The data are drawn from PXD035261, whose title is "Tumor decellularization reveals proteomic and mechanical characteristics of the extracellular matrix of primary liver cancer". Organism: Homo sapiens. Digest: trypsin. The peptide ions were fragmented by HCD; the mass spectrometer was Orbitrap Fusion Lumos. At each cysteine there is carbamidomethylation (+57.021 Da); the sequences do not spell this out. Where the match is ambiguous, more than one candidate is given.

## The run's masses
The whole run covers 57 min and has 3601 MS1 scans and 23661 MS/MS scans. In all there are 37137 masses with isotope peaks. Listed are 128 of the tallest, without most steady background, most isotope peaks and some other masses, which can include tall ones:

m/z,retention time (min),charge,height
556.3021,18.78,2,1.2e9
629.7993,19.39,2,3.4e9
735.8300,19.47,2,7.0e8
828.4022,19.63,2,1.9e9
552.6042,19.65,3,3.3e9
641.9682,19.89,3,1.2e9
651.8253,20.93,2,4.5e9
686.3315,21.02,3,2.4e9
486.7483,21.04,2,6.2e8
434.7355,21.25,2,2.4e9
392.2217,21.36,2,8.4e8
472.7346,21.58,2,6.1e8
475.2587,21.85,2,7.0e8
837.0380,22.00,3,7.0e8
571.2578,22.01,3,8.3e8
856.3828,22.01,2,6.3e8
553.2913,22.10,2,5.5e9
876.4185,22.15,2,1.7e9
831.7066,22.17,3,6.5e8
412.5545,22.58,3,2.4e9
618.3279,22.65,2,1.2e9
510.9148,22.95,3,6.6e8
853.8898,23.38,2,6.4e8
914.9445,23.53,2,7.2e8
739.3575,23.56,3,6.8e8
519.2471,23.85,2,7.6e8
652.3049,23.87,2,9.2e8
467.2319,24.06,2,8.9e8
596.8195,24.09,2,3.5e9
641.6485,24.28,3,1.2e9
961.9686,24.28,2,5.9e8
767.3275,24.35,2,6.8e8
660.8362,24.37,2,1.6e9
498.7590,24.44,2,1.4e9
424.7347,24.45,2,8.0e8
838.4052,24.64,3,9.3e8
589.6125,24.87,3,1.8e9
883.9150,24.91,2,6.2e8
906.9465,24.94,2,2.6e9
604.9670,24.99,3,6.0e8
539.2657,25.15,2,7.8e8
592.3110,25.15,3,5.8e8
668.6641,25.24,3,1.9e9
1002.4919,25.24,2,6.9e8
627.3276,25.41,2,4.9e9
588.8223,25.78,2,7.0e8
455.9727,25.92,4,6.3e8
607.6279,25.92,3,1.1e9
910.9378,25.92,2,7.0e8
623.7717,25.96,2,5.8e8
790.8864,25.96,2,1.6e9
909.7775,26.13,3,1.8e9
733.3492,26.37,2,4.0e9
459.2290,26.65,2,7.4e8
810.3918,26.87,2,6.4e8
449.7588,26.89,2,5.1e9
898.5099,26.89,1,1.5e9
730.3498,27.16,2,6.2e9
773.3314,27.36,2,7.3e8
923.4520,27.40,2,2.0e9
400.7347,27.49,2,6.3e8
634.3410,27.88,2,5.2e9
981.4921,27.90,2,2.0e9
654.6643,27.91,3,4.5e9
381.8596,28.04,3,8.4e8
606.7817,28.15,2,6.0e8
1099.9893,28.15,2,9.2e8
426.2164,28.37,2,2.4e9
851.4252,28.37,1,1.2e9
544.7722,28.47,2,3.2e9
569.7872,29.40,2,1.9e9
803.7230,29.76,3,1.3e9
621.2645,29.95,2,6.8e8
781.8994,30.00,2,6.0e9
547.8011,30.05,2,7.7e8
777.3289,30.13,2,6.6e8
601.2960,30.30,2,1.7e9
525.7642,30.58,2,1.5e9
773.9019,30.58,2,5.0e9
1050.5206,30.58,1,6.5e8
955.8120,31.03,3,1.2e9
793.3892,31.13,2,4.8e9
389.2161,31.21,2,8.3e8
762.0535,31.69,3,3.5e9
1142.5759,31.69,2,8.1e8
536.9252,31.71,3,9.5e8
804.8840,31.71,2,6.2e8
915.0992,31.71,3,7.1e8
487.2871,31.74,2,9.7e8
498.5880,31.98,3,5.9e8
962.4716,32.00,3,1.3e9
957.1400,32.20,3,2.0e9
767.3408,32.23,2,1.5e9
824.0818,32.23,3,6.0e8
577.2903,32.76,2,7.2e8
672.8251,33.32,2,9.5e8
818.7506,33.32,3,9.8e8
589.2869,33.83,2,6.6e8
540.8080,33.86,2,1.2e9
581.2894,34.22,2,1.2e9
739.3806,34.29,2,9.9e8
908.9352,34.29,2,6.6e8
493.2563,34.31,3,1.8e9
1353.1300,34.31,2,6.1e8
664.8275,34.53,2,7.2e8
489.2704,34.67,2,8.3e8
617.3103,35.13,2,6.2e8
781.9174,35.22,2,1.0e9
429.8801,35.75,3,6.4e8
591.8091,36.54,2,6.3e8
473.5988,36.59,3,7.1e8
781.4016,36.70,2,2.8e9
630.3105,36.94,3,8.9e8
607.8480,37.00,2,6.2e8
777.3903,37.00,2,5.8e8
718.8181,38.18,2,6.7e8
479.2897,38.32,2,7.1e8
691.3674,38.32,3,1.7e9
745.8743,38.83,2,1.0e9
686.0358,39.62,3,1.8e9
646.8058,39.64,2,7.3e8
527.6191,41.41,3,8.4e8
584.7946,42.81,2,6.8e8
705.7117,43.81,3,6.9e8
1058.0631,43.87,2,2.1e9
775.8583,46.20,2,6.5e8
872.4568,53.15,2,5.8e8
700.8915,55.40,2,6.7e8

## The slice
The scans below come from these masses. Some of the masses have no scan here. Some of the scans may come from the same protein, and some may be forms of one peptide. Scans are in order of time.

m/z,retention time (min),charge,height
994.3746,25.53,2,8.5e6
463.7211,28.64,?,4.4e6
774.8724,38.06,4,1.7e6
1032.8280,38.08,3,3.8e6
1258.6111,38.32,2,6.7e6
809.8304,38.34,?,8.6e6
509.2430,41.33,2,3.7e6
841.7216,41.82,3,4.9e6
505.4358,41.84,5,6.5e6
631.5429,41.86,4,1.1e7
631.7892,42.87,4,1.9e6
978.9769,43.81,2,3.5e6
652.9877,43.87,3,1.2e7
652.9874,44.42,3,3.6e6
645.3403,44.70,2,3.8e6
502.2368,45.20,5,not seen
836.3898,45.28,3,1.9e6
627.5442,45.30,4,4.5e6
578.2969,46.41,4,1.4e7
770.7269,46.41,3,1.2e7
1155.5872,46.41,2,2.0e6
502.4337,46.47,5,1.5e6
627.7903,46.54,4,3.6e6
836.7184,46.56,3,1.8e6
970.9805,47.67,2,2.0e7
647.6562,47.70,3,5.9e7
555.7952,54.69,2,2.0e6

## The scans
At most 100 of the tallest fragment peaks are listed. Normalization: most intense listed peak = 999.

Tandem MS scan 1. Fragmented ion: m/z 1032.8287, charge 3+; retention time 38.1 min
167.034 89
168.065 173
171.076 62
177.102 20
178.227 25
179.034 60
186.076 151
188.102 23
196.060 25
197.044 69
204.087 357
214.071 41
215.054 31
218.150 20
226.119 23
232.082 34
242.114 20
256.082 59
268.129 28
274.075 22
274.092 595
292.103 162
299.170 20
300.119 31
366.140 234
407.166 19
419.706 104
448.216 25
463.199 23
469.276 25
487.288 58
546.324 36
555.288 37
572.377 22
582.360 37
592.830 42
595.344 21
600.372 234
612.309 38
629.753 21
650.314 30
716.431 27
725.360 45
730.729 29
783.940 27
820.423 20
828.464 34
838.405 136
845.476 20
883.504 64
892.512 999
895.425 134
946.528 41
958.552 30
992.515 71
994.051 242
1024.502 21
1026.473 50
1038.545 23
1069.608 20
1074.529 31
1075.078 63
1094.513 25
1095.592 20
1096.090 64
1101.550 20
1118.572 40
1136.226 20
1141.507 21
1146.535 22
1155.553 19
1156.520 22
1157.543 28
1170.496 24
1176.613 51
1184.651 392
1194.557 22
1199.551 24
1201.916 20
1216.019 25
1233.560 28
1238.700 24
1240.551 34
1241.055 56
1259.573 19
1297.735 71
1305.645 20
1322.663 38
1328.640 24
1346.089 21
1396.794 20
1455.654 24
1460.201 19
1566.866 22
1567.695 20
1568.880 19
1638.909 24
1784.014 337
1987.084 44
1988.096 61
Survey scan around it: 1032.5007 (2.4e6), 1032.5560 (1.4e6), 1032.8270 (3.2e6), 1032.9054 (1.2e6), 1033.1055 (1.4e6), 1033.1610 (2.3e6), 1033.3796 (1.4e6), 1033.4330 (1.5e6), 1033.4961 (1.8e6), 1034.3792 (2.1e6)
Annotation:
168.065,HexNAc-2H2O oxonium
186.076,HexNAc-H2O oxonium
204.087,HexNAc oxonium
218.150,y2+
274.092,NeuAc-H2O oxonium
292.103,NeuAc oxonium
366.140,HexHexNAc oxonium
469.276,b5-H2O+
487.288,b5+
546.324,y5+
572.377,a6+
582.360,b6-H2O+
592.830,y11++
595.344,Y0+++
600.372,b6+
716.431,y7+
783.940,b15++
828.464,y16++
845.476,y8+
892.512,Y0++
958.552,y9+
994.051,Y1++
1184.651,y11+
1238.700,b12+
1297.735,y12+
1396.794,y13+
1566.866,b15+
1568.880,y15+
1638.909,y16-NH3+
1784.014,Y0+
1987.084,Y1+
1988.096,Y1+ isotope
Best hit: KSATVIPEIEGIKAEAK with O-linked sugar of composition HexNAc2Hex2NeuAc2 (+1312.455 Da); the site is not settled
Posterior probability: 90%
Source protein: Versican core protein (VCAN, P13611)

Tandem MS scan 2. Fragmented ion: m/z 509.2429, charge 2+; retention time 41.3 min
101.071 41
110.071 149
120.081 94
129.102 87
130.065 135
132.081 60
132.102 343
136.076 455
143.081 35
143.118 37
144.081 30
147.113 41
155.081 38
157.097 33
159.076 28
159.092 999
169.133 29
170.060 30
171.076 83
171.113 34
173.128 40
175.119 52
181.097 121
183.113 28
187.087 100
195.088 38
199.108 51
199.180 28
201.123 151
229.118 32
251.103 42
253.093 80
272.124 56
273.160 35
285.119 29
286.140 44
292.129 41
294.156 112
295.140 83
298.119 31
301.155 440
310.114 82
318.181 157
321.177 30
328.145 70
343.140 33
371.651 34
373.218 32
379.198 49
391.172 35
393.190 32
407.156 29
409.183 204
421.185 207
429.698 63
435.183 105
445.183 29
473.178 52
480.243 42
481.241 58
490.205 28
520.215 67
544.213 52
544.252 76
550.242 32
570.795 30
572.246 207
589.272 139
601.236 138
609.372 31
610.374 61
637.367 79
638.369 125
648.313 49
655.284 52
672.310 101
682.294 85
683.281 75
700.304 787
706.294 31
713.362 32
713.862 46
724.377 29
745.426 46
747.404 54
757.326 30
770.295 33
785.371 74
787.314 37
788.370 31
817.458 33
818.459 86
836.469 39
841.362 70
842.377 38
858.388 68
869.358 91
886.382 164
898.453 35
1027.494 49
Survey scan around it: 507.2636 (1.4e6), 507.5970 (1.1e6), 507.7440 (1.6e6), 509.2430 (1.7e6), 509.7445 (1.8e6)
Annotation:
101.071,imm Q
110.071,imm H
129.102,a2+
132.102,y1+
136.076,imm Y
157.097,b2+
159.092,imm W
195.088,internal-GH
253.093,internal-HD
292.129,internal-YQ
294.156,b3+
310.114,internal-GHD
318.181,y2+
391.172,b4-H2O+
407.156,internal-DYQ
409.183,b4+
435.183,b7-NH3++
473.178,internal-GHDY
544.213,internal-HDYQ
544.252,a5+
572.246,b5+
672.310,a6+
682.294,b6-H2O+
683.281,b6-NH3+
700.304,b6+
858.388,a7+
869.358,b7-NH3+
886.382,b7+
Best hit: VGHDYQWI
Posterior probability: 99%
Source protein: Versican core protein (VCAN, P13611)

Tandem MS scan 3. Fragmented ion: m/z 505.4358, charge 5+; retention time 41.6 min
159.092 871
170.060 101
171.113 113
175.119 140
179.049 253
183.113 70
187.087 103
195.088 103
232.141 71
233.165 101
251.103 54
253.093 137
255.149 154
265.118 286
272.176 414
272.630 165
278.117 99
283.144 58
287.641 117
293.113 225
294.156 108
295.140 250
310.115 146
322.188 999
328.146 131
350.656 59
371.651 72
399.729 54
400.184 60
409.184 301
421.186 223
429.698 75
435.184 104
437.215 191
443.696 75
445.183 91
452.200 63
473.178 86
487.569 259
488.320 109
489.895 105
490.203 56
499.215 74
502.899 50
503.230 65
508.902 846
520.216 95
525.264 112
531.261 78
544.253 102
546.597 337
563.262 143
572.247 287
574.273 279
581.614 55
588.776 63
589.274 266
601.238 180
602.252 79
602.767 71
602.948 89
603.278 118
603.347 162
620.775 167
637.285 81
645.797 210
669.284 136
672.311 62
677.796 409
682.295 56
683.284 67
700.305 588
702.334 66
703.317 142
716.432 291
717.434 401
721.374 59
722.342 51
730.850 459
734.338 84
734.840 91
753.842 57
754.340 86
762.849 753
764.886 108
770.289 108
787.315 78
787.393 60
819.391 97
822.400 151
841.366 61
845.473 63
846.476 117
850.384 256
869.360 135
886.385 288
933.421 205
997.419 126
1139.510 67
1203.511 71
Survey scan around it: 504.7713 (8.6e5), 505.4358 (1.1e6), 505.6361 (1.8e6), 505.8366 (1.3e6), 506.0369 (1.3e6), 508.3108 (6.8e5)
Relative to scan 2, this peptide measures about 1505.67 Da heavier. Shared peaks include scan 2's b3+, b4+, b5+, b6+ and b7+.
Annotation:
159.092,imm W
171.113,internal-IG
175.119,y1+
195.088,internal-GH
253.093,internal-HD
287.641,y4++
294.156,b3+
310.115,internal-GHD
322.188,y2+
350.656,b6++
400.184,internal-GLND
409.184,b4+
435.184,b7-NH3++
437.215,y3+
443.696,b7++
452.200,y10+++
473.178,internal-GHDY
489.895,y11+++
499.215,y7++
508.902,y12+++
531.261,y8-CH4SO++
544.253,a5+
546.597,y13+++
563.262,y8++
572.247,b5+
574.273,y4+
588.776,y9-CH4SO++
620.775,y9++
645.797,y10-CH4SO++
669.284,y10-NH3++
672.311,a6+
677.796,y10++
682.295,b6-H2O+
683.284,b6-NH3+
700.305,b6+
703.317,y5+
730.850,y12-CH4SO++
734.338,y11++
734.840,y11++ isotope
753.842,y12-H2O++
754.340,y12-NH3++
762.849,y12++
787.393,y13-CH4SO++
819.391,y13++
850.384,y6+
869.360,b7-NH3+
886.385,b7+
933.421,y7-CH4SO+
997.419,y7+
Best hit: VGHDYQWIGLNDKM(+15.99)FEHDFR
Posterior probability: 99%
Source protein: Versican core protein (VCAN, P13611)

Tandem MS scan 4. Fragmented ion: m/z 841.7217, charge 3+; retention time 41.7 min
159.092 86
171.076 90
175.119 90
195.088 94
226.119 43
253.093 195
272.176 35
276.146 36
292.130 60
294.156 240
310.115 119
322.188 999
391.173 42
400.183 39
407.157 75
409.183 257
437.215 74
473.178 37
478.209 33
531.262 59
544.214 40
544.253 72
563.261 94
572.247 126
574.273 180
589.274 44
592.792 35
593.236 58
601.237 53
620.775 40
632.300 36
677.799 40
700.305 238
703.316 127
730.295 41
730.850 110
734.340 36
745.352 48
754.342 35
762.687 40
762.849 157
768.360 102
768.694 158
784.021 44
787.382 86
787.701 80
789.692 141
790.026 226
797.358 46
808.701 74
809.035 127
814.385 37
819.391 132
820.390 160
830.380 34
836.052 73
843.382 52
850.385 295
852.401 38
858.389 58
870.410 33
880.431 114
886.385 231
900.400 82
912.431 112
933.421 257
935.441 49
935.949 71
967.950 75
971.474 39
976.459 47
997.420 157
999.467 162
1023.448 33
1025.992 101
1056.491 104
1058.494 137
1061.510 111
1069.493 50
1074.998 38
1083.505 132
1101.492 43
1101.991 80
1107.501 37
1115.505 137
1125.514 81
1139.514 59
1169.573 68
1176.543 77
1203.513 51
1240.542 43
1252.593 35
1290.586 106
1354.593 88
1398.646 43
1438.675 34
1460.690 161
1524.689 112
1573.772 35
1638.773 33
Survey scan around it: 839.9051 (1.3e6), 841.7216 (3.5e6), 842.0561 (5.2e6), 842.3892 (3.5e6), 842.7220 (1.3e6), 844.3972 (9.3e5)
Same neutral mass as scan 3, in a different charge state and at about the same time. Recurring here: scan 3's y6+, y7+, y8++, y9++, y10++, y11++, y12++ and y13++.
Annotation:
159.092,imm W
175.119,y1+
195.088,internal-GH
253.093,internal-HD
276.146,b3-H2O+
292.130,internal-YQ
294.156,b3+
310.115,internal-GHD
322.188,y2+
391.173,b4-H2O+
400.183,internal-GLND
407.157,internal-DYQ
409.183,b4+
437.215,y3+
473.178,internal-GHDY
478.209,internal-YQW
531.262,y8-CH4SO++
544.214,internal-HDYQ
544.253,a5+
563.261,y8++
572.247,b5+
574.273,y4+
593.236,internal-DYQW
620.775,y9++
677.799,y10++
700.305,b6+
703.316,y5+
730.850,y12-CH4SO++
734.340,y11++
754.342,y12-NH3++
762.849,y12++
789.692,y18+++
790.026,y18+++ isotope
808.701,y19+++
809.035,y19+++ isotope
819.391,y13++
820.390,p-CH4SO+++
836.052,p-NH3+++
850.385,y6+
858.389,a7+
880.431,y14-CH4SO++
886.385,b7+
912.431,y14++
933.421,y7-CH4SO+
967.950,y15-NH3++
971.474,a8+
976.459,y15++
997.420,y7+
999.467,b8+
1056.491,b9+
1061.510,y8-CH4SO+
1083.505,y17-CH4SO++
1101.492,b18++
1101.991,b18++ isotope
1107.501,y8-H2O+
1115.505,y17++
1125.514,y8+
1169.573,b10+
1176.543,y9-CH4SO+
1240.542,y9+
1290.586,y10-CH4SO+
1354.593,y10+
1398.646,b12+
1460.690,y12-CH4SO+
1524.689,y12+
1573.772,y13-CH4SO+
Best hit: VGHDYQWIGLNDKM(+15.99)FEHDFR
Posterior probability: 99%
Source protein: Versican core protein (VCAN, P13611)

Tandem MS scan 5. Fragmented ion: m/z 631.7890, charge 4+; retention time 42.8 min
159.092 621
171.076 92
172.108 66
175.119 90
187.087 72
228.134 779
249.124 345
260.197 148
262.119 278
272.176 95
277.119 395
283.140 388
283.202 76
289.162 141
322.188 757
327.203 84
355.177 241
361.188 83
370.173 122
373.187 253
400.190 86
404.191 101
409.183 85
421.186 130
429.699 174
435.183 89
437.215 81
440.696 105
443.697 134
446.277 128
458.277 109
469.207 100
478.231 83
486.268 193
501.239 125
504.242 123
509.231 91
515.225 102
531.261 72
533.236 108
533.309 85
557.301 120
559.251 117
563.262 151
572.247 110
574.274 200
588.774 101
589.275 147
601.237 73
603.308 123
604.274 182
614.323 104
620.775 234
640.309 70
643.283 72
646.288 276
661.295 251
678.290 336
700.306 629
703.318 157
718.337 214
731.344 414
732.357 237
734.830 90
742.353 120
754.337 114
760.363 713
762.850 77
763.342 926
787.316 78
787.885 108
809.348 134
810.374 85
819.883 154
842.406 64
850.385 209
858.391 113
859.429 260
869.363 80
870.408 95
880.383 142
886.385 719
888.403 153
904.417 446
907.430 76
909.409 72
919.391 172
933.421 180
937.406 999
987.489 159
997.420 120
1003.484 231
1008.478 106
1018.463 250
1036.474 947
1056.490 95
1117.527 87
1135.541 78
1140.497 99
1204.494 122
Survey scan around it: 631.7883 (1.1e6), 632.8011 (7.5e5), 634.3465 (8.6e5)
Relative to scan 4, this peptide measures about 0.98 Da heavier. Recurring here: scan 4's y2+, y3+, y4+, y5+, y6+, y7+, y8++ and y9++. Shifted by that mass, divided by the ion's charge: that scan's y10++ to 678.290, y11++ to 734.830, y12++ to 763.342, y13++ to 819.883.
Annotation:
159.092,imm W
175.119,y1+
322.188,y2+
409.183,b4+
435.183,b7-NH3++
437.215,y3+
443.697,b7++
509.231,y12+++
531.261,y8-CH4SO++
563.262,y8++
572.247,b5+
574.274,y4+
588.774,y9-CH4SO++
589.275,y9-CH4SO++ isotope
620.775,y9++
646.288,y10-CH4SO++
678.290,y10++
700.306,b6+
703.318,y5+
731.344,y12-CH4SO++
734.830,y11++
754.337,y12-H2O++
763.342,y12++
787.885,y13-CH4SO++
819.883,y13++
850.385,y6+
858.391,a7+
869.363,b7-NH3+
886.385,b7+
904.417,y14-NH3++
933.421,y7-CH4SO+
997.420,y7+
1056.490,b9+
Best hit: VGHDYQWIGLN(+0.98)DKM(+15.99)FEHDFR
Posterior probability: 99%
Source protein: Versican core protein (VCAN, P13611)

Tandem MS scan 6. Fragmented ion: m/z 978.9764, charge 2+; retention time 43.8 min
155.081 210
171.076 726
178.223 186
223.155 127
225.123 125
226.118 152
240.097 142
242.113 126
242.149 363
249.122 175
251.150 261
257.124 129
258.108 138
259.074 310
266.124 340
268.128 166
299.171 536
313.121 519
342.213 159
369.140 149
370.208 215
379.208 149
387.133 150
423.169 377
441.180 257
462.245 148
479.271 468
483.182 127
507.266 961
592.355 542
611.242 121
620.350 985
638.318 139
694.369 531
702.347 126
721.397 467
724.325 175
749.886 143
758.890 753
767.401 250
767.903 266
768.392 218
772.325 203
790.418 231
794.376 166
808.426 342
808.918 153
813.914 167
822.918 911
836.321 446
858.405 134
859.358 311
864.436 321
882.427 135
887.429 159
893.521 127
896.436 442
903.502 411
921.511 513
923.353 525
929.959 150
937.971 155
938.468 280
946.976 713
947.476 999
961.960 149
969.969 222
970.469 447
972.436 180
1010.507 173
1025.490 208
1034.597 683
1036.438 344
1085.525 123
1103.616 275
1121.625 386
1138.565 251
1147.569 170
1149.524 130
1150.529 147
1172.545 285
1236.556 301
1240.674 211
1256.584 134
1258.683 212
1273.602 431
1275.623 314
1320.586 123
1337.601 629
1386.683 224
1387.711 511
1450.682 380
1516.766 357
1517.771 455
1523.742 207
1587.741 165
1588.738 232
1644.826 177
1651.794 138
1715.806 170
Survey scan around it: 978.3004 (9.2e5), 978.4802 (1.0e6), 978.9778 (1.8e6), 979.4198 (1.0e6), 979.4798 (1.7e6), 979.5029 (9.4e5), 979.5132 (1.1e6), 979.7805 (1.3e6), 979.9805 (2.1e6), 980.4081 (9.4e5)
Annotation:
223.155,internal-HL-CO
225.123,b2-NH3+
240.097,internal-EQ-H2O
242.149,b2+
249.122,y2-CH4SO+
251.150,internal-HL
257.124,internal-QGA
258.108,internal-EQ
266.124,internal-GAH
299.171,b3+
313.121,y2+
342.213,a4+
370.208,b4+
379.208,internal-GAHL
423.169,y3-H2O+
441.180,y3+
479.271,a5+
483.182,internal-SHEE
507.266,b5+
592.355,a6+
620.350,b6+
694.369,b13++
721.397,b7+
749.886,b14-H2O++
758.890,b14++
772.325,y6-CH4SO+
790.418,b8-H2O+
794.376,y13++
808.426,b8+
813.914,b15-H2O++
822.918,b15++
836.321,y6+
858.405,y15++
859.358,y7-CH4SO+
887.429,b16-H2O++
893.521,a9+
896.436,b16++
903.502,b9-H2O+
921.511,b9+
923.353,y7+
946.976,p-CH4SO++
947.476,p-CH4SO++ isotope
969.969,p-H2O++
970.469,p-NH3++
972.436,y8-CH4SO+
1034.597,b10+
1036.438,y8+
1085.525,y9-CH4SO+
1103.616,b11-H2O+
1121.625,b11+
1149.524,y9+
1150.529,y9+ isotope
1236.556,y10+
1240.674,b12-H2O+
1258.683,b12+
1273.602,y11-CH4SO+
1320.586,y11-NH3+
1337.601,y11+
1386.683,y12-CH4SO+
1450.682,y12+
1516.766,b14+
1517.771,b14+ isotope
1523.742,y13-CH4SO+
1587.741,y13+
1588.738,y13+ isotope
1644.826,b15+
1651.794,y15-CH4SO+
1715.806,y15+
Best hit: LQGAHLTSILSHEEQM(+15.99)F
Posterior probability: 99%
Source protein: Versican core protein (VCAN, P13611)

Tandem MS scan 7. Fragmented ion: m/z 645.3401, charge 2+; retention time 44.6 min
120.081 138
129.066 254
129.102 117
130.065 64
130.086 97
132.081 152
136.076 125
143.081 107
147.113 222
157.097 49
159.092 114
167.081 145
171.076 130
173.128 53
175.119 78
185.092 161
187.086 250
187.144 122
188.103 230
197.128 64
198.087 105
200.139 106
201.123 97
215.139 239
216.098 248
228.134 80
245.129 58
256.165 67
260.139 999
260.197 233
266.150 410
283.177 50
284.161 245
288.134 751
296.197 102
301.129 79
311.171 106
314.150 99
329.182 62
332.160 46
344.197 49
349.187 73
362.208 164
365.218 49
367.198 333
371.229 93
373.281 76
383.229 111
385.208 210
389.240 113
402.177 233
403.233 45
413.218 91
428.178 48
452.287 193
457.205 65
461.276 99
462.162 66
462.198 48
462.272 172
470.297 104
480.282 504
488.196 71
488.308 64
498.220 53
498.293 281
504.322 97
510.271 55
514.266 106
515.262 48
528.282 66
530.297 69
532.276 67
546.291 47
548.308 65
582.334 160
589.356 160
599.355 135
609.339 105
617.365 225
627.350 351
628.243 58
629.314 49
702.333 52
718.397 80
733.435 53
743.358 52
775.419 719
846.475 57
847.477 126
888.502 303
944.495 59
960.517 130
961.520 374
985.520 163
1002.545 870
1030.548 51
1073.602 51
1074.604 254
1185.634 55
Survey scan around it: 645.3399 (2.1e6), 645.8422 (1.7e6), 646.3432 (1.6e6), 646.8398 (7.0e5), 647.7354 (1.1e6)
Annotation:
129.102,y1-H2O+
130.086,y1-NH3+
147.113,y1+
159.092,imm W
260.139,a2+
260.197,y2+
288.134,b2+
371.229,y3-H2O+
389.240,y3+
402.177,b3+
470.297,y4-H2O+
488.308,y4+
515.262,b4+
589.356,y5+
718.397,y6+
775.419,y7+
888.502,y8+
985.520,y9-NH3+
1002.545,y9+
Best hit: TWNLGETVELK
Posterior probability: 99%
Source protein: T-cell surface glycoprotein CD8 alpha chain (CD8A, P01732)

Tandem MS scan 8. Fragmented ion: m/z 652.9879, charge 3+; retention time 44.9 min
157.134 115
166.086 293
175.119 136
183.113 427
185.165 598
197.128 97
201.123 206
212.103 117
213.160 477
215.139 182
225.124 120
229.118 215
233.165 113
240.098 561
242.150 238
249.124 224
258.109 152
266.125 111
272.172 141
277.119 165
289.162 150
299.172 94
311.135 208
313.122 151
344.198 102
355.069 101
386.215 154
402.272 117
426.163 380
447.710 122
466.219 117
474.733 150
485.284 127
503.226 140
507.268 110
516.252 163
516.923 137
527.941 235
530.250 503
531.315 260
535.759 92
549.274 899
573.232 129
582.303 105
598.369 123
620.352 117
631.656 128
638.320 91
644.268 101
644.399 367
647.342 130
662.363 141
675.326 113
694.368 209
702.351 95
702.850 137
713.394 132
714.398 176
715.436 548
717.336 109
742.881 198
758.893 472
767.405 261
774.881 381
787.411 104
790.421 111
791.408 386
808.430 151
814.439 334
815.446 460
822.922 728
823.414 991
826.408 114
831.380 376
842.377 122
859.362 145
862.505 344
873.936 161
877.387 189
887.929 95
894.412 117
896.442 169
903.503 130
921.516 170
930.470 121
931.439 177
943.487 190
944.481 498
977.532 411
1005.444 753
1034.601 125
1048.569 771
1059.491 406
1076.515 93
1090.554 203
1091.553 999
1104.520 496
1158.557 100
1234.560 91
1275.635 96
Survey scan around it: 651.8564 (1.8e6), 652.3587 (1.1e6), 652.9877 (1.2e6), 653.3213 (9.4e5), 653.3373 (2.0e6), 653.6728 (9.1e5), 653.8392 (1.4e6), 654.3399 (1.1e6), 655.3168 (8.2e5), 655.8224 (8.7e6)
The same neutral mass as scan 6, in a different charge state. Recurring here: that scan's b8+, b9+, b10+, b13++, b14++, b15++, b16++ and y2+.
Annotation:
166.086,y1+
225.124,b2-NH3+
242.150,b2+
249.124,y2-CH4SO+
299.172,b3+
313.122,y2+
507.268,b5+
620.352,b6+
631.656,p-CH4SO+++
694.368,b13++
717.336,y12-NH3++
758.893,b14++
790.421,b8-H2O+
791.408,b8-NH3+
808.430,b8+
822.922,b15++
859.362,y7-CH4SO+
887.929,b16-NH3++
896.442,b16++
903.503,b9-H2O+
921.516,b9+
1034.601,b10+
Best hit: LQGAHLTSILSHEEQM(+15.99)F
Posterior probability: 99%
Source protein: Versican core protein (VCAN, P13611)

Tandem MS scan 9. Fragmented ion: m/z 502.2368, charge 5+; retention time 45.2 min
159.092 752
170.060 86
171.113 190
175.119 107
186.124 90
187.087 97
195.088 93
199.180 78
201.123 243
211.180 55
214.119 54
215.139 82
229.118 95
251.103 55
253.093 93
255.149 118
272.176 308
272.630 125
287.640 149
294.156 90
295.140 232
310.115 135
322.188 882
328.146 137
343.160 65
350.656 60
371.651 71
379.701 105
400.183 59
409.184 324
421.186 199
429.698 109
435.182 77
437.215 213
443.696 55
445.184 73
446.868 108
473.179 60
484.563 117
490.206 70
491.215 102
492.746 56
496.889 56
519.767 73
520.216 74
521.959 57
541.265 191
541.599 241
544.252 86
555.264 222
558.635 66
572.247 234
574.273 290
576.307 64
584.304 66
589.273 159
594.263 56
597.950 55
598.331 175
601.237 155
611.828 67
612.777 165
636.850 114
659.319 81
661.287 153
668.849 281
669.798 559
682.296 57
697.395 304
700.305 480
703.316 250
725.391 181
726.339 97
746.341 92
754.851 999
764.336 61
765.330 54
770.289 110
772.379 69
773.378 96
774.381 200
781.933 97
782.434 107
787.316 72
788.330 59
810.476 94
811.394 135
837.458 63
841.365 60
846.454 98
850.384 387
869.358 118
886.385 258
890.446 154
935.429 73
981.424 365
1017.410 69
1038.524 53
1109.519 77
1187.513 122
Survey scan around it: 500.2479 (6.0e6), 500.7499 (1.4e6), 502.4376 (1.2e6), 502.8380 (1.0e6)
Compared with scan 3, the neutral mass is about 15.99 Da lighter. The peaks in common include that scan's b7++, y1+, y2+, y3+, y4+, y4++, y5+ and y6+. Shifted by that mass, divided by the ion's charge: that scan's y7+ to 981.424, y7++ to 491.215, y8++ to 555.264, y9++ to 612.777, y10++ to 669.798.
Annotation:
159.092,imm W
171.113,internal-IG
175.119,y1+
195.088,internal-GH
253.093,internal-HD
287.640,y4++
294.156,b3+
310.115,internal-GHD
322.188,y2+
343.160,y5-H2O++
350.656,b6++
400.183,internal-GLND
409.184,b4+
435.182,b7-NH3++
437.215,y3+
443.696,b7++
446.868,y10+++
473.179,internal-GHDY
484.563,y11+++
491.215,y7++
541.265,y13+++
541.599,y13+++ isotope
544.252,a5+
555.264,y8++
572.247,b5+
574.273,y4+
612.777,y9++
661.287,y10-NH3++
669.798,y10++
682.296,b6-H2O+
700.305,b6+
703.316,y5+
726.339,y11++
746.341,y12-NH3++
754.851,y12++
811.394,y13++
850.384,y6+
869.358,b7-NH3+
886.385,b7+
981.424,y7+
1109.519,y8+
Best hit: VGHDYQWIGLNDKMFEHDFR
Posterior probability: 99%
Source protein: Versican core protein (VCAN, P13611)

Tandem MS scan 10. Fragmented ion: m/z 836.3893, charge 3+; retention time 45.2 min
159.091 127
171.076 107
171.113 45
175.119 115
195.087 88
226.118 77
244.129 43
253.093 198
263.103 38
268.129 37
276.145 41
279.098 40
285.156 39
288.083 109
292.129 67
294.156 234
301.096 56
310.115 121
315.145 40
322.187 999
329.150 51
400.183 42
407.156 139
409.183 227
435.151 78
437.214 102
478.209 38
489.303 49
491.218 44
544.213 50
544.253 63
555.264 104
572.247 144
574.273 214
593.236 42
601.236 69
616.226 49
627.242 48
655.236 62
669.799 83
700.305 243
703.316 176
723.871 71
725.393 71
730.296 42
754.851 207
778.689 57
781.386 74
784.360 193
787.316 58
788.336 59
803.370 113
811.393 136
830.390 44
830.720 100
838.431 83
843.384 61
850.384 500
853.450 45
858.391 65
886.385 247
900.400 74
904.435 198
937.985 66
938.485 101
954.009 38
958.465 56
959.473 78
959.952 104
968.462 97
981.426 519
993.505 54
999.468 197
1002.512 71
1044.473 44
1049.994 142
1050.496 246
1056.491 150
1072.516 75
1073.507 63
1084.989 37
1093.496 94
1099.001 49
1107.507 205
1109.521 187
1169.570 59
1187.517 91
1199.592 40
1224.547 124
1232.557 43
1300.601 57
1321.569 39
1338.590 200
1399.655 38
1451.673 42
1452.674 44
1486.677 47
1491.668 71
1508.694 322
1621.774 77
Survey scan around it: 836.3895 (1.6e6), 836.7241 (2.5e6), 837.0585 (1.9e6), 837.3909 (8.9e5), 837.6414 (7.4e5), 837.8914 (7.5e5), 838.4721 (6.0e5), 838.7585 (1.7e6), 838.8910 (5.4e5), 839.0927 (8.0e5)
Same neutral mass as scan 9, in a different charge state and at about the same time. Shared peaks include that scan's y6+, y7+, y7++, y8+, y8++, y10++, y12++ and y13++.
Annotation:
159.091,imm W
171.113,internal-IG
175.119,y1+
195.087,internal-GH
244.129,internal-DK
253.093,internal-HD
263.103,internal-DF
276.145,b3-H2O+
279.098,internal-DY
285.156,internal-GLN
292.129,internal-YQ
294.156,b3+
310.115,internal-GHD
315.145,internal-QW
322.187,y2+
400.183,internal-GLND
407.156,internal-DYQ
409.183,b4+
437.214,y3+
478.209,internal-YQW
491.218,y7++
544.213,internal-HDYQ
544.253,a5+
555.264,y8++
572.247,b5+
574.273,y4+
593.236,internal-DYQW
669.799,y10++
700.305,b6+
703.316,y5+
754.851,y12++
784.360,y18+++
803.370,y19+++
811.393,y13++
830.390,p-H2O+++
830.720,p-NH3+++
850.384,y6+
858.391,a7+
886.385,b7+
904.435,y14++
959.952,y15-NH3++
968.462,y15++
981.426,y7+
999.468,b8+
1049.994,y16++
1050.496,y16++ isotope
1056.491,b9+
1084.989,b18-NH3++
1093.496,b18++
1099.001,y17-NH3++
1107.507,y17++
1109.521,y8+
1169.570,b10+
1224.547,y9+
1321.569,y10-NH3+
1338.590,y10+
1451.673,y11+
1452.674,y11+ isotope
1491.668,y12-NH3+
1508.694,y12+
1621.774,y13+
Best hit: VGHDYQWIGLNDKMFEHDFR
Posterior probability: 99%
Source protein: Versican core protein (VCAN, P13611)

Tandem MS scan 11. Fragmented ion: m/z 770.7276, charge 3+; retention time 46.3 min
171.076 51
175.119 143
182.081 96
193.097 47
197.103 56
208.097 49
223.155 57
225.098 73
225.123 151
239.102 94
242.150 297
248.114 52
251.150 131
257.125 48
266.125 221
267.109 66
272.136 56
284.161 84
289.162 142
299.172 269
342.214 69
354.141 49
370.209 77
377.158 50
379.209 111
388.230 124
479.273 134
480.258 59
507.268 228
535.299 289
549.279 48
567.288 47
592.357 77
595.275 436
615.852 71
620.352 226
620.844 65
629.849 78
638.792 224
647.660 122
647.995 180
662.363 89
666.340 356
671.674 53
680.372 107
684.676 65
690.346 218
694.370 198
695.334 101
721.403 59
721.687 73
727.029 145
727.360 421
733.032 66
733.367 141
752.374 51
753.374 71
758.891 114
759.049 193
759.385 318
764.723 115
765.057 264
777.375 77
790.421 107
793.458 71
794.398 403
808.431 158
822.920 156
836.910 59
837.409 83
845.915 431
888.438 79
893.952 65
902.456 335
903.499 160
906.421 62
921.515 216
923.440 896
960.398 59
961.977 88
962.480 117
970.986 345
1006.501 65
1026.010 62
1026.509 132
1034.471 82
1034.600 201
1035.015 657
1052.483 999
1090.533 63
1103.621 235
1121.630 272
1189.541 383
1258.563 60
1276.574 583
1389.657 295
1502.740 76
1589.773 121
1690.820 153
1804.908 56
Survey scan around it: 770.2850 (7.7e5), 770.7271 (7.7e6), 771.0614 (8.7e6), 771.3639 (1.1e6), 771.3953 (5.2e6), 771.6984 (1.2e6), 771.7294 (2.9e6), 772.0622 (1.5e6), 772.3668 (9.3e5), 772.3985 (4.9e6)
Relative to scan 8, this peptide measures about 353.22 Da heavier. Recurring here: scan 8's b5+, b6+, b8+, b9+, b10+, b13++, b14++ and b15++. Shifted by that mass: that scan's y2+ to 666.340 (y5+ here).
Annotation:
175.119,y1+
197.103,internal-SH-CO
223.155,internal-HL-CO
225.098,internal-SH
225.123,b2-NH3+
242.150,b2+
251.150,internal-HL
257.125,internal-QGA
266.125,internal-GAH
267.109,internal-HE
272.136,y2-NH3+
289.162,y2+
299.172,b3+
342.214,a4+
354.141,internal-SHE
370.209,b4+
379.209,internal-GAHL
388.230,y3+
479.273,a5+
507.268,b5+
535.299,y4+
592.357,a6+
595.275,y9++
620.352,b6+
620.844,b12-H2O++
629.849,b12++
638.792,y10++
666.340,y5+
690.346,y18+++
694.370,b13++
695.334,y11++
721.403,b7+
733.032,y19+++
733.367,y19+++ isotope
758.891,b14++
764.723,p-H2O+++
765.057,p-NH3+++
777.375,y6-NH3+
790.421,b8-H2O+
794.398,y6+
808.431,b8+
822.920,b15++
836.910,y14-H2O++
837.409,y14-NH3++
845.915,y14++
888.438,b16++
893.952,y15-NH3++
902.456,y15++
903.499,b9-H2O+
906.421,y7-NH3+
921.515,b9+
923.440,y7+
961.977,b17++
962.480,y16-NH3++
970.986,y16++
1006.501,y17++
1026.010,y18-H2O++
1026.509,y18-NH3++
1034.471,y8-H2O+
1034.600,b10+
1035.015,y18++
1052.483,y8+
1090.533,y19-NH3++
1103.621,b11-H2O+
1121.630,b11+
1189.541,y9+
1258.563,y10-H2O+
1276.574,y10+
1389.657,y11+
1502.740,y12+
1589.773,y13+
1690.820,y14+
Best hit: LQGAHLTSILSHEEQMFVNR
Posterior probability: 99%
Source protein: Versican core protein (VCAN, P13611)

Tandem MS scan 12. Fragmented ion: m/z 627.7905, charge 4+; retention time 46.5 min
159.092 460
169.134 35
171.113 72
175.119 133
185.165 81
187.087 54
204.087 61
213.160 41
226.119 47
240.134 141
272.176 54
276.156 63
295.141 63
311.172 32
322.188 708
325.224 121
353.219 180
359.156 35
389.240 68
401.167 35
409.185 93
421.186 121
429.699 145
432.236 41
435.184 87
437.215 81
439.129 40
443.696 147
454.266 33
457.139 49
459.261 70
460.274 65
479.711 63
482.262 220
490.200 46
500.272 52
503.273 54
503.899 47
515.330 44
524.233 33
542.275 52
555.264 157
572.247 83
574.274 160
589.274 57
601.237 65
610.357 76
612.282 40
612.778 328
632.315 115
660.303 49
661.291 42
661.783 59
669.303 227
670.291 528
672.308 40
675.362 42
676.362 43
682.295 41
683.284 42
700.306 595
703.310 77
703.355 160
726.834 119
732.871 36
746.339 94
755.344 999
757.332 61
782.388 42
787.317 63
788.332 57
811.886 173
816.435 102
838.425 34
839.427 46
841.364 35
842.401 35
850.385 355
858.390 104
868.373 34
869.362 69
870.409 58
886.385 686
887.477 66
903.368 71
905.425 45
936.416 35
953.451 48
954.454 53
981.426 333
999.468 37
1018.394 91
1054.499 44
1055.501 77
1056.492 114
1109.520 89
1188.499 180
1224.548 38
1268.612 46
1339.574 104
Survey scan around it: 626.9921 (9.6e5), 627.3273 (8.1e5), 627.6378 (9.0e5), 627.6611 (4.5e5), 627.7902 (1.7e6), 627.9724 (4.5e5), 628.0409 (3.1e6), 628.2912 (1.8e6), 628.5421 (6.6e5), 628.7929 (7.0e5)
Relative to scan 9, the neutral mass is about 0.99 Da heavier. Recurring here: scan 9's y3+, y4+, y5+, y6+, y7+, y8+, y8++ and y9++. Moved by the same mass, divided by the ion's charge: that scan's y10++ to 670.291, y11++ to 726.834, y12++ to 755.344, y13++ to 811.886.
Annotation:
159.092,imm W
171.113,internal-IG
175.119,y1+
322.188,y2+
359.156,internal-N(+0.98)DK
401.167,internal-GLN(+0.98)D
409.185,b4+
435.184,b7-NH3++
437.215,y3+
443.696,b7++
490.200,internal-N(+0.98)DKM
503.899,y12+++
555.264,y8++
572.247,b5+
574.274,y4+
612.778,y9++
661.291,y10-H2O++
661.783,y10-NH3++
670.291,y10++
672.308,a6+
682.295,b6-H2O+
683.284,b6-NH3+
700.306,b6+
703.310,y5+
726.834,y11++
746.339,y12-H2O++
755.344,y12++
811.886,y13++
850.385,y6+
858.390,a7+
868.373,b7-H2O+
869.362,b7-NH3+
886.385,b7+
981.426,y7+
999.468,b8+
1056.492,b9+
1109.520,y8+
1224.548,y9+
1339.574,y10+
Best hit: VGHDYQWIGLN(+0.98)DKMFEHDFR
Posterior probability: 99%
Source protein: Versican core protein (VCAN, P13611)

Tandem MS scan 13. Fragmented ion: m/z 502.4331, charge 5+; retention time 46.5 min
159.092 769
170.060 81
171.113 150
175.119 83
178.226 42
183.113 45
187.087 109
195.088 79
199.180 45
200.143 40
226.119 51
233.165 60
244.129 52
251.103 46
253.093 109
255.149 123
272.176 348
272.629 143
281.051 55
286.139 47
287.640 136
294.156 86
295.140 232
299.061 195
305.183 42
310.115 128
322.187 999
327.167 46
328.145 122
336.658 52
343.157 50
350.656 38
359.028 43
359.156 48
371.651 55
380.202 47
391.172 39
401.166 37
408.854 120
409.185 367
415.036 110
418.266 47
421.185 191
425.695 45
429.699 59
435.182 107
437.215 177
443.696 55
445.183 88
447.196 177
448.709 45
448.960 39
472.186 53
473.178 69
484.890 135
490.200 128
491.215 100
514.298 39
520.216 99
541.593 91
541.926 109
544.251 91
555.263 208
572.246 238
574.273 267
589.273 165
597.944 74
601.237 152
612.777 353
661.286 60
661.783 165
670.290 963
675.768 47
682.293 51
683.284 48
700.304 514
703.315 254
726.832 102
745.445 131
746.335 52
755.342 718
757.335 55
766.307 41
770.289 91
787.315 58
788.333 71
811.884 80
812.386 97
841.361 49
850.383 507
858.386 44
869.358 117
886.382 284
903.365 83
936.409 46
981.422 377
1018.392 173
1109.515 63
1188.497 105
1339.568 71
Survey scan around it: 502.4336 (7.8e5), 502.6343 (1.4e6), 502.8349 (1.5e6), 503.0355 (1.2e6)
The same neutral mass as scan 12, at another charge and at about the same time. Recurring here: scan 12's y8+, y8++, y9++, y10+, y10++, y11++, y12++ and y13++.
Annotation:
159.092,imm W
171.113,internal-IG
175.119,y1+
195.088,internal-GH
244.129,internal-DK
253.093,internal-HD
286.139,internal-GLN(+0.98)
287.640,y4++
294.156,b3+
310.115,internal-GHD
322.187,y2+
343.157,y5-H2O++
350.656,b6++
359.156,internal-N(+0.98)DK
391.172,b4-H2O+
401.166,internal-GLN(+0.98)D
408.854,y9+++
409.185,b4+
425.695,y6++
435.182,b7-NH3++
437.215,y3+
443.696,b7++
447.196,y10+++
473.178,internal-GHDY
484.890,y11+++
490.200,internal-N(+0.98)DKM
491.215,y7++
541.593,y13+++
541.926,y13+++ isotope
544.251,a5+
555.263,y8++
572.246,b5+
574.273,y4+
612.777,y9++
661.286,y10-H2O++
661.783,y10-NH3++
670.290,y10++
682.293,b6-H2O+
683.284,b6-NH3+
700.304,b6+
703.315,y5+
726.832,y11++
746.335,y12-H2O++
755.342,y12++
811.884,y13++
812.386,y13++ isotope
850.383,y6+
858.386,a7+
869.358,b7-NH3+
886.382,b7+
981.422,y7+
1109.515,y8+
1339.568,y10+
Best hit: VGHDYQWIGLN(+0.98)DKMFEHDFR
Posterior probability: 99%
Source protein: Versican core protein (VCAN, P13611)

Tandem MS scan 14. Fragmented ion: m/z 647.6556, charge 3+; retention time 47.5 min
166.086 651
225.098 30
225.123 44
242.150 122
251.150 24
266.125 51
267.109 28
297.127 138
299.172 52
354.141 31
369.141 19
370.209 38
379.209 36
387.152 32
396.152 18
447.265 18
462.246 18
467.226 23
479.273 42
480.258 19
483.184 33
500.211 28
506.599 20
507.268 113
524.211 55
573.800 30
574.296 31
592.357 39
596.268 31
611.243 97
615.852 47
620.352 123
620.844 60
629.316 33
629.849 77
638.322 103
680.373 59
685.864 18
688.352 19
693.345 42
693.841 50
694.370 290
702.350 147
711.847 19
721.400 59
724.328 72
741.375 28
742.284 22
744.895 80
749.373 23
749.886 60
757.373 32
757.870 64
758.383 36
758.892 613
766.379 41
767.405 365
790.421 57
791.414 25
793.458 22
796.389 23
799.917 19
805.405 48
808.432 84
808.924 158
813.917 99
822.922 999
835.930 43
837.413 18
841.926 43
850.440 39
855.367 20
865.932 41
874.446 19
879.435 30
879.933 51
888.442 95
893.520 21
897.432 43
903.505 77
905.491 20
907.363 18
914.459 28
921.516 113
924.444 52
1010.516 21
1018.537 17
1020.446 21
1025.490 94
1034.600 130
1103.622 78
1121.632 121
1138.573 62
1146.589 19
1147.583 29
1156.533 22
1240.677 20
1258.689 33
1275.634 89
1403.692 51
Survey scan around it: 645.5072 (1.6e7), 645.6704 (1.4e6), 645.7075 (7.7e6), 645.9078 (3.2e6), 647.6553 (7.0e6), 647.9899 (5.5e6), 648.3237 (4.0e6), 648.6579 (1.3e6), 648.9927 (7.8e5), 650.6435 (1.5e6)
Compared with scan 6, this peptide measures about 15.99 Da lighter. Shared peaks include that scan's b8+, b9+, b10+, b11+, b12+, b13++, b14++ and b15++. Shifted by that mass, divided by the ion's charge: that scan's b16++ to 888.442, y2+ to 297.127, y7+ to 907.363, y8+ to 1020.446.
Annotation:
166.086,y1+
225.098,internal-SH
225.123,b2-NH3+
242.150,b2+
251.150,internal-HL
266.125,internal-GAH
267.109,internal-HE
297.127,y2+
299.172,b3+
354.141,internal-SHE
369.141,internal-EEQ-H2O
370.209,b4+
379.209,internal-GAHL
387.152,internal-EEQ
396.152,internal-HEE
467.226,internal-LSHE
479.273,a5+
483.184,internal-SHEE
507.268,b5+
524.211,internal-HEEQ
592.357,a6+
620.352,b6+
620.844,b12-H2O++
629.849,b12++
685.864,b13-NH3++
694.370,b13++
721.400,b7+
749.886,b14-H2O++
758.892,b14++
790.421,b8-H2O+
808.432,b8+
813.917,b15-H2O++
822.922,b15++
879.435,b16-H2O++
879.933,b16-NH3++
888.442,b16++
893.520,a9+
903.505,b9-H2O+
907.363,y7+
921.516,b9+
1020.446,y8+
1034.600,b10+
1103.622,b11-H2O+
1121.632,b11+
1240.677,b12-H2O+
1258.689,b12+
Best hit: LQGAHLTSILSHEEQMF
Posterior probability: 99%
Source protein: Versican core protein (VCAN, P13611)

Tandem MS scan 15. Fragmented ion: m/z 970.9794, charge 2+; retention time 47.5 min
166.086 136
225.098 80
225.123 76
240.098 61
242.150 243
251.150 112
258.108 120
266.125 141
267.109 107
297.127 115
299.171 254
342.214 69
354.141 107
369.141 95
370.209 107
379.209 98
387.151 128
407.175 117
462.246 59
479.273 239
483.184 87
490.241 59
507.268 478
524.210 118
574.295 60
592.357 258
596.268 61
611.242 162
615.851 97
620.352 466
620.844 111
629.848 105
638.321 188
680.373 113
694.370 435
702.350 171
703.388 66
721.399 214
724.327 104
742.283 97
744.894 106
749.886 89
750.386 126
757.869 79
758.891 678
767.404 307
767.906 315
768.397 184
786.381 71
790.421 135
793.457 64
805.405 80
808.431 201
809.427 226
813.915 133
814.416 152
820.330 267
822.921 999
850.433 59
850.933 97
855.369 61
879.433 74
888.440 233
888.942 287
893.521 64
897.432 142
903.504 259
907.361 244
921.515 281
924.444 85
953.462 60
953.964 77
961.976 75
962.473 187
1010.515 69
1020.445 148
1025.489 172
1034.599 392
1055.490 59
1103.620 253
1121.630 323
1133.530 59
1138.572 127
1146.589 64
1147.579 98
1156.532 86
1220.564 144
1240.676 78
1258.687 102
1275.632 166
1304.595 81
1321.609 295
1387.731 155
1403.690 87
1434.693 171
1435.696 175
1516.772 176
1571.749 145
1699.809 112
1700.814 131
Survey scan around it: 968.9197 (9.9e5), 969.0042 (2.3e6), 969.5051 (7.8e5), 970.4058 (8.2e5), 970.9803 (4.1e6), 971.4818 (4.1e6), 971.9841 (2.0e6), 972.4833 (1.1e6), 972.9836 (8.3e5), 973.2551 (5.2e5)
The same neutral mass as scan 14, in a different charge state and at about the same time. The peaks in common include that scan's b13++, b14++, b15++, b16++, y1+, y2+, y7+ and y8+.
Annotation:
166.086,y1+
225.098,internal-SH
225.123,b2-NH3+
240.098,internal-EQ-H2O
242.150,b2+
251.150,internal-HL
258.108,internal-EQ
266.125,internal-GAH
267.109,internal-HE
297.127,y2+
299.171,b3+
342.214,a4+
354.141,internal-SHE
369.141,internal-EEQ-H2O
370.209,b4+
379.209,internal-GAHL
387.151,internal-EEQ
407.175,y3-H2O+
479.273,a5+
483.184,internal-SHEE
490.241,b5-NH3+
507.268,b5+
524.210,internal-HEEQ
592.357,a6+
620.352,b6+
620.844,b12-H2O++
629.848,b12++
694.370,b13++
703.388,b7-H2O+
721.399,b7+
749.886,b14-H2O++
750.386,b14-H2O++ isotope
758.891,b14++
786.381,y13++
790.421,b8-H2O+
808.431,b8+
813.915,b15-H2O++
814.416,b15-H2O++ isotope
820.330,y6+
822.921,b15++
879.433,b16-H2O++
888.440,b16++
888.942,b16++ isotope
893.521,a9+
903.504,b9-H2O+
907.361,y7+
921.515,b9+
961.976,p-H2O++
962.473,p-NH3++
1020.445,y8+
1034.599,b10+
1103.620,b11-H2O+
1121.630,b11+
1133.530,y9+
1220.564,y10+
1240.676,b12-H2O+
1258.687,b12+
1321.609,y11+
1387.731,b13+
1434.693,y12+
1435.696,y12+ isotope
1516.772,b14+
1571.749,y13+
1699.809,y15+
1700.814,y15+ isotope
Best hit: LQGAHLTSILSHEEQMF
Posterior probability: 99%
Source protein: Versican core protein (VCAN, P13611)

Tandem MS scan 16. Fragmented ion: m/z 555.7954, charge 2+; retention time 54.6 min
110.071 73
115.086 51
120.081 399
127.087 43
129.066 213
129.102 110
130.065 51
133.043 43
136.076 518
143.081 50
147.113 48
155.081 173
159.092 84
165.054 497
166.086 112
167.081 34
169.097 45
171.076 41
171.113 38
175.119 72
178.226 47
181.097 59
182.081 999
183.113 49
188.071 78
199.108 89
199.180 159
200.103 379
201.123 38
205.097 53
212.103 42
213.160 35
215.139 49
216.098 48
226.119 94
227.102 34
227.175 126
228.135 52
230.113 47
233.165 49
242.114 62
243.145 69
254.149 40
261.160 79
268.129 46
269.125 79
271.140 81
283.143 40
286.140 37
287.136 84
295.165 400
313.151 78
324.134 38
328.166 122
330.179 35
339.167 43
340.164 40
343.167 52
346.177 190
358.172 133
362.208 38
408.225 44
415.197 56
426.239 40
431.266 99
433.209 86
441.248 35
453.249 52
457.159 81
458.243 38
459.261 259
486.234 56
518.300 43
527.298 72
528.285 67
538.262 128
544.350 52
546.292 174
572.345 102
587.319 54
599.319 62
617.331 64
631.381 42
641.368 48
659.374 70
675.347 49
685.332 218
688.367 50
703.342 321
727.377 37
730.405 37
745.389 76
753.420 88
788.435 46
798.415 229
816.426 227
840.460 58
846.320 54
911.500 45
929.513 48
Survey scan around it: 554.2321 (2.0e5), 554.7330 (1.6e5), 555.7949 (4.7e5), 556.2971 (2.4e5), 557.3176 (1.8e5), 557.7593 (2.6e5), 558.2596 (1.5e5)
Annotation:
115.086,internal-AA-CO
120.081,imm F
129.066,b2+
136.076,imm Y
143.081,internal-AA
171.113,internal-PT-CO
181.097,internal-PT-H2O
182.081,y1+
199.108,internal-PT
199.180,internal-LL-CO
200.103,b3+
212.103,internal-AAS-H2O
227.175,internal-LL
230.113,internal-AAS
233.165,internal-FL-CO
243.145,a4+
261.160,internal-FL
268.129,internal-SPT-H2O
271.140,b4+
286.140,internal-SPT
295.165,y2+
328.166,internal-PTF-H2O
330.179,a5+
340.164,b5-H2O+
346.177,internal-PTF
358.172,b5+
362.208,internal-TFL
433.209,internal-SPTF
459.261,internal-PTFL
538.262,b7-H2O+
572.345,internal-PTFLL
675.347,a8+
685.332,b8-H2O+
703.342,b8+
753.420,y6+
788.435,a9+
798.415,b9-H2O+
816.426,b9+
840.460,y7+
929.513,b10+
Best hit: GAAASPTFLLY
Posterior probability: 99%
Source protein: T-cell surface glycoprotein CD8 alpha chain (CD8A, P01732)

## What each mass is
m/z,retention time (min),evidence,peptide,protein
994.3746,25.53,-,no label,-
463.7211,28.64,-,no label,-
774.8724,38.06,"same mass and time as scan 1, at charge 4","KSATVIPEIEGIKAEAK plus O-linked sugar of composition HexNAc2Hex2NeuAc2 (+1312.455 Da), site not determined",VCAN
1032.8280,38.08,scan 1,KSATVIPEIEGIKAEAK with O-linked sugar of composition HexNAc2Hex2NeuAc2 (+1312.455 Da) (unlocalised),VCAN
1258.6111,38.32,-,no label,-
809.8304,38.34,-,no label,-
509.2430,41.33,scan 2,VGHDYQWI,VCAN
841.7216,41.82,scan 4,VGHDYQWIGLNDKM(+15.99)FEHDFR,VCAN
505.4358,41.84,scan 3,VGHDYQWIGLNDKM(+15.99)FEHDFR,VCAN
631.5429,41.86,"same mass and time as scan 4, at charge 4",VGHDYQWIGLNDKM(+15.99)FEHDFR,VCAN
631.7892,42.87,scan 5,VGHDYQWIGLN(+0.98)DKM(+15.99)FEHDFR,VCAN
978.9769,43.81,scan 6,LQGAHLTSILSHEEQM(+15.99)F,VCAN
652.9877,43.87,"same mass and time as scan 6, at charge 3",LQGAHLTSILSHEEQM(+15.99)F,VCAN
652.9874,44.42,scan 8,LQGAHLTSILSHEEQM(+15.99)F,VCAN
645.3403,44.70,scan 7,TWNLGETVELK,CD8A
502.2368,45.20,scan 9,VGHDYQWIGLNDKMFEHDFR,VCAN
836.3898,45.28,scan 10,VGHDYQWIGLNDKMFEHDFR,VCAN
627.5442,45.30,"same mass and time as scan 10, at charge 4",VGHDYQWIGLNDKMFEHDFR,VCAN
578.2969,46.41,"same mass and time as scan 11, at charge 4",LQGAHLTSILSHEEQMFVNR,VCAN
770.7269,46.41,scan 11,LQGAHLTSILSHEEQMFVNR,VCAN
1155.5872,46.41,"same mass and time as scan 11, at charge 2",LQGAHLTSILSHEEQMFVNR,VCAN
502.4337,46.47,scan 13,VGHDYQWIGLN(+0.98)DKMFEHDFR,VCAN
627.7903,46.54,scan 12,VGHDYQWIGLN(+0.98)DKMFEHDFR,VCAN
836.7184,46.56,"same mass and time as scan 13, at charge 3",VGHDYQWIGLN(+0.98)DKMFEHDFR,VCAN
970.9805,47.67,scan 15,LQGAHLTSILSHEEQMF,VCAN
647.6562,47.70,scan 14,LQGAHLTSILSHEEQMF,VCAN
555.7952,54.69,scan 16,GAAASPTFLLY,CD8A

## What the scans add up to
- Scans 1, 2, 3, 4, 5, 6, 8, 9, 10, 11, 12, 13, 14 and 15: 5 peptides of Versican core protein (VCAN, P13611). These scans cover residues 2698-2714 and 3199-3238 of its 3396 residues.
- Scans 7 and 16: 2 peptides of T-cell surface glycoprotein CD8 alpha chain (CD8A, P01732). These scans cover residues 32-42 and 62-72 of its 235 residues.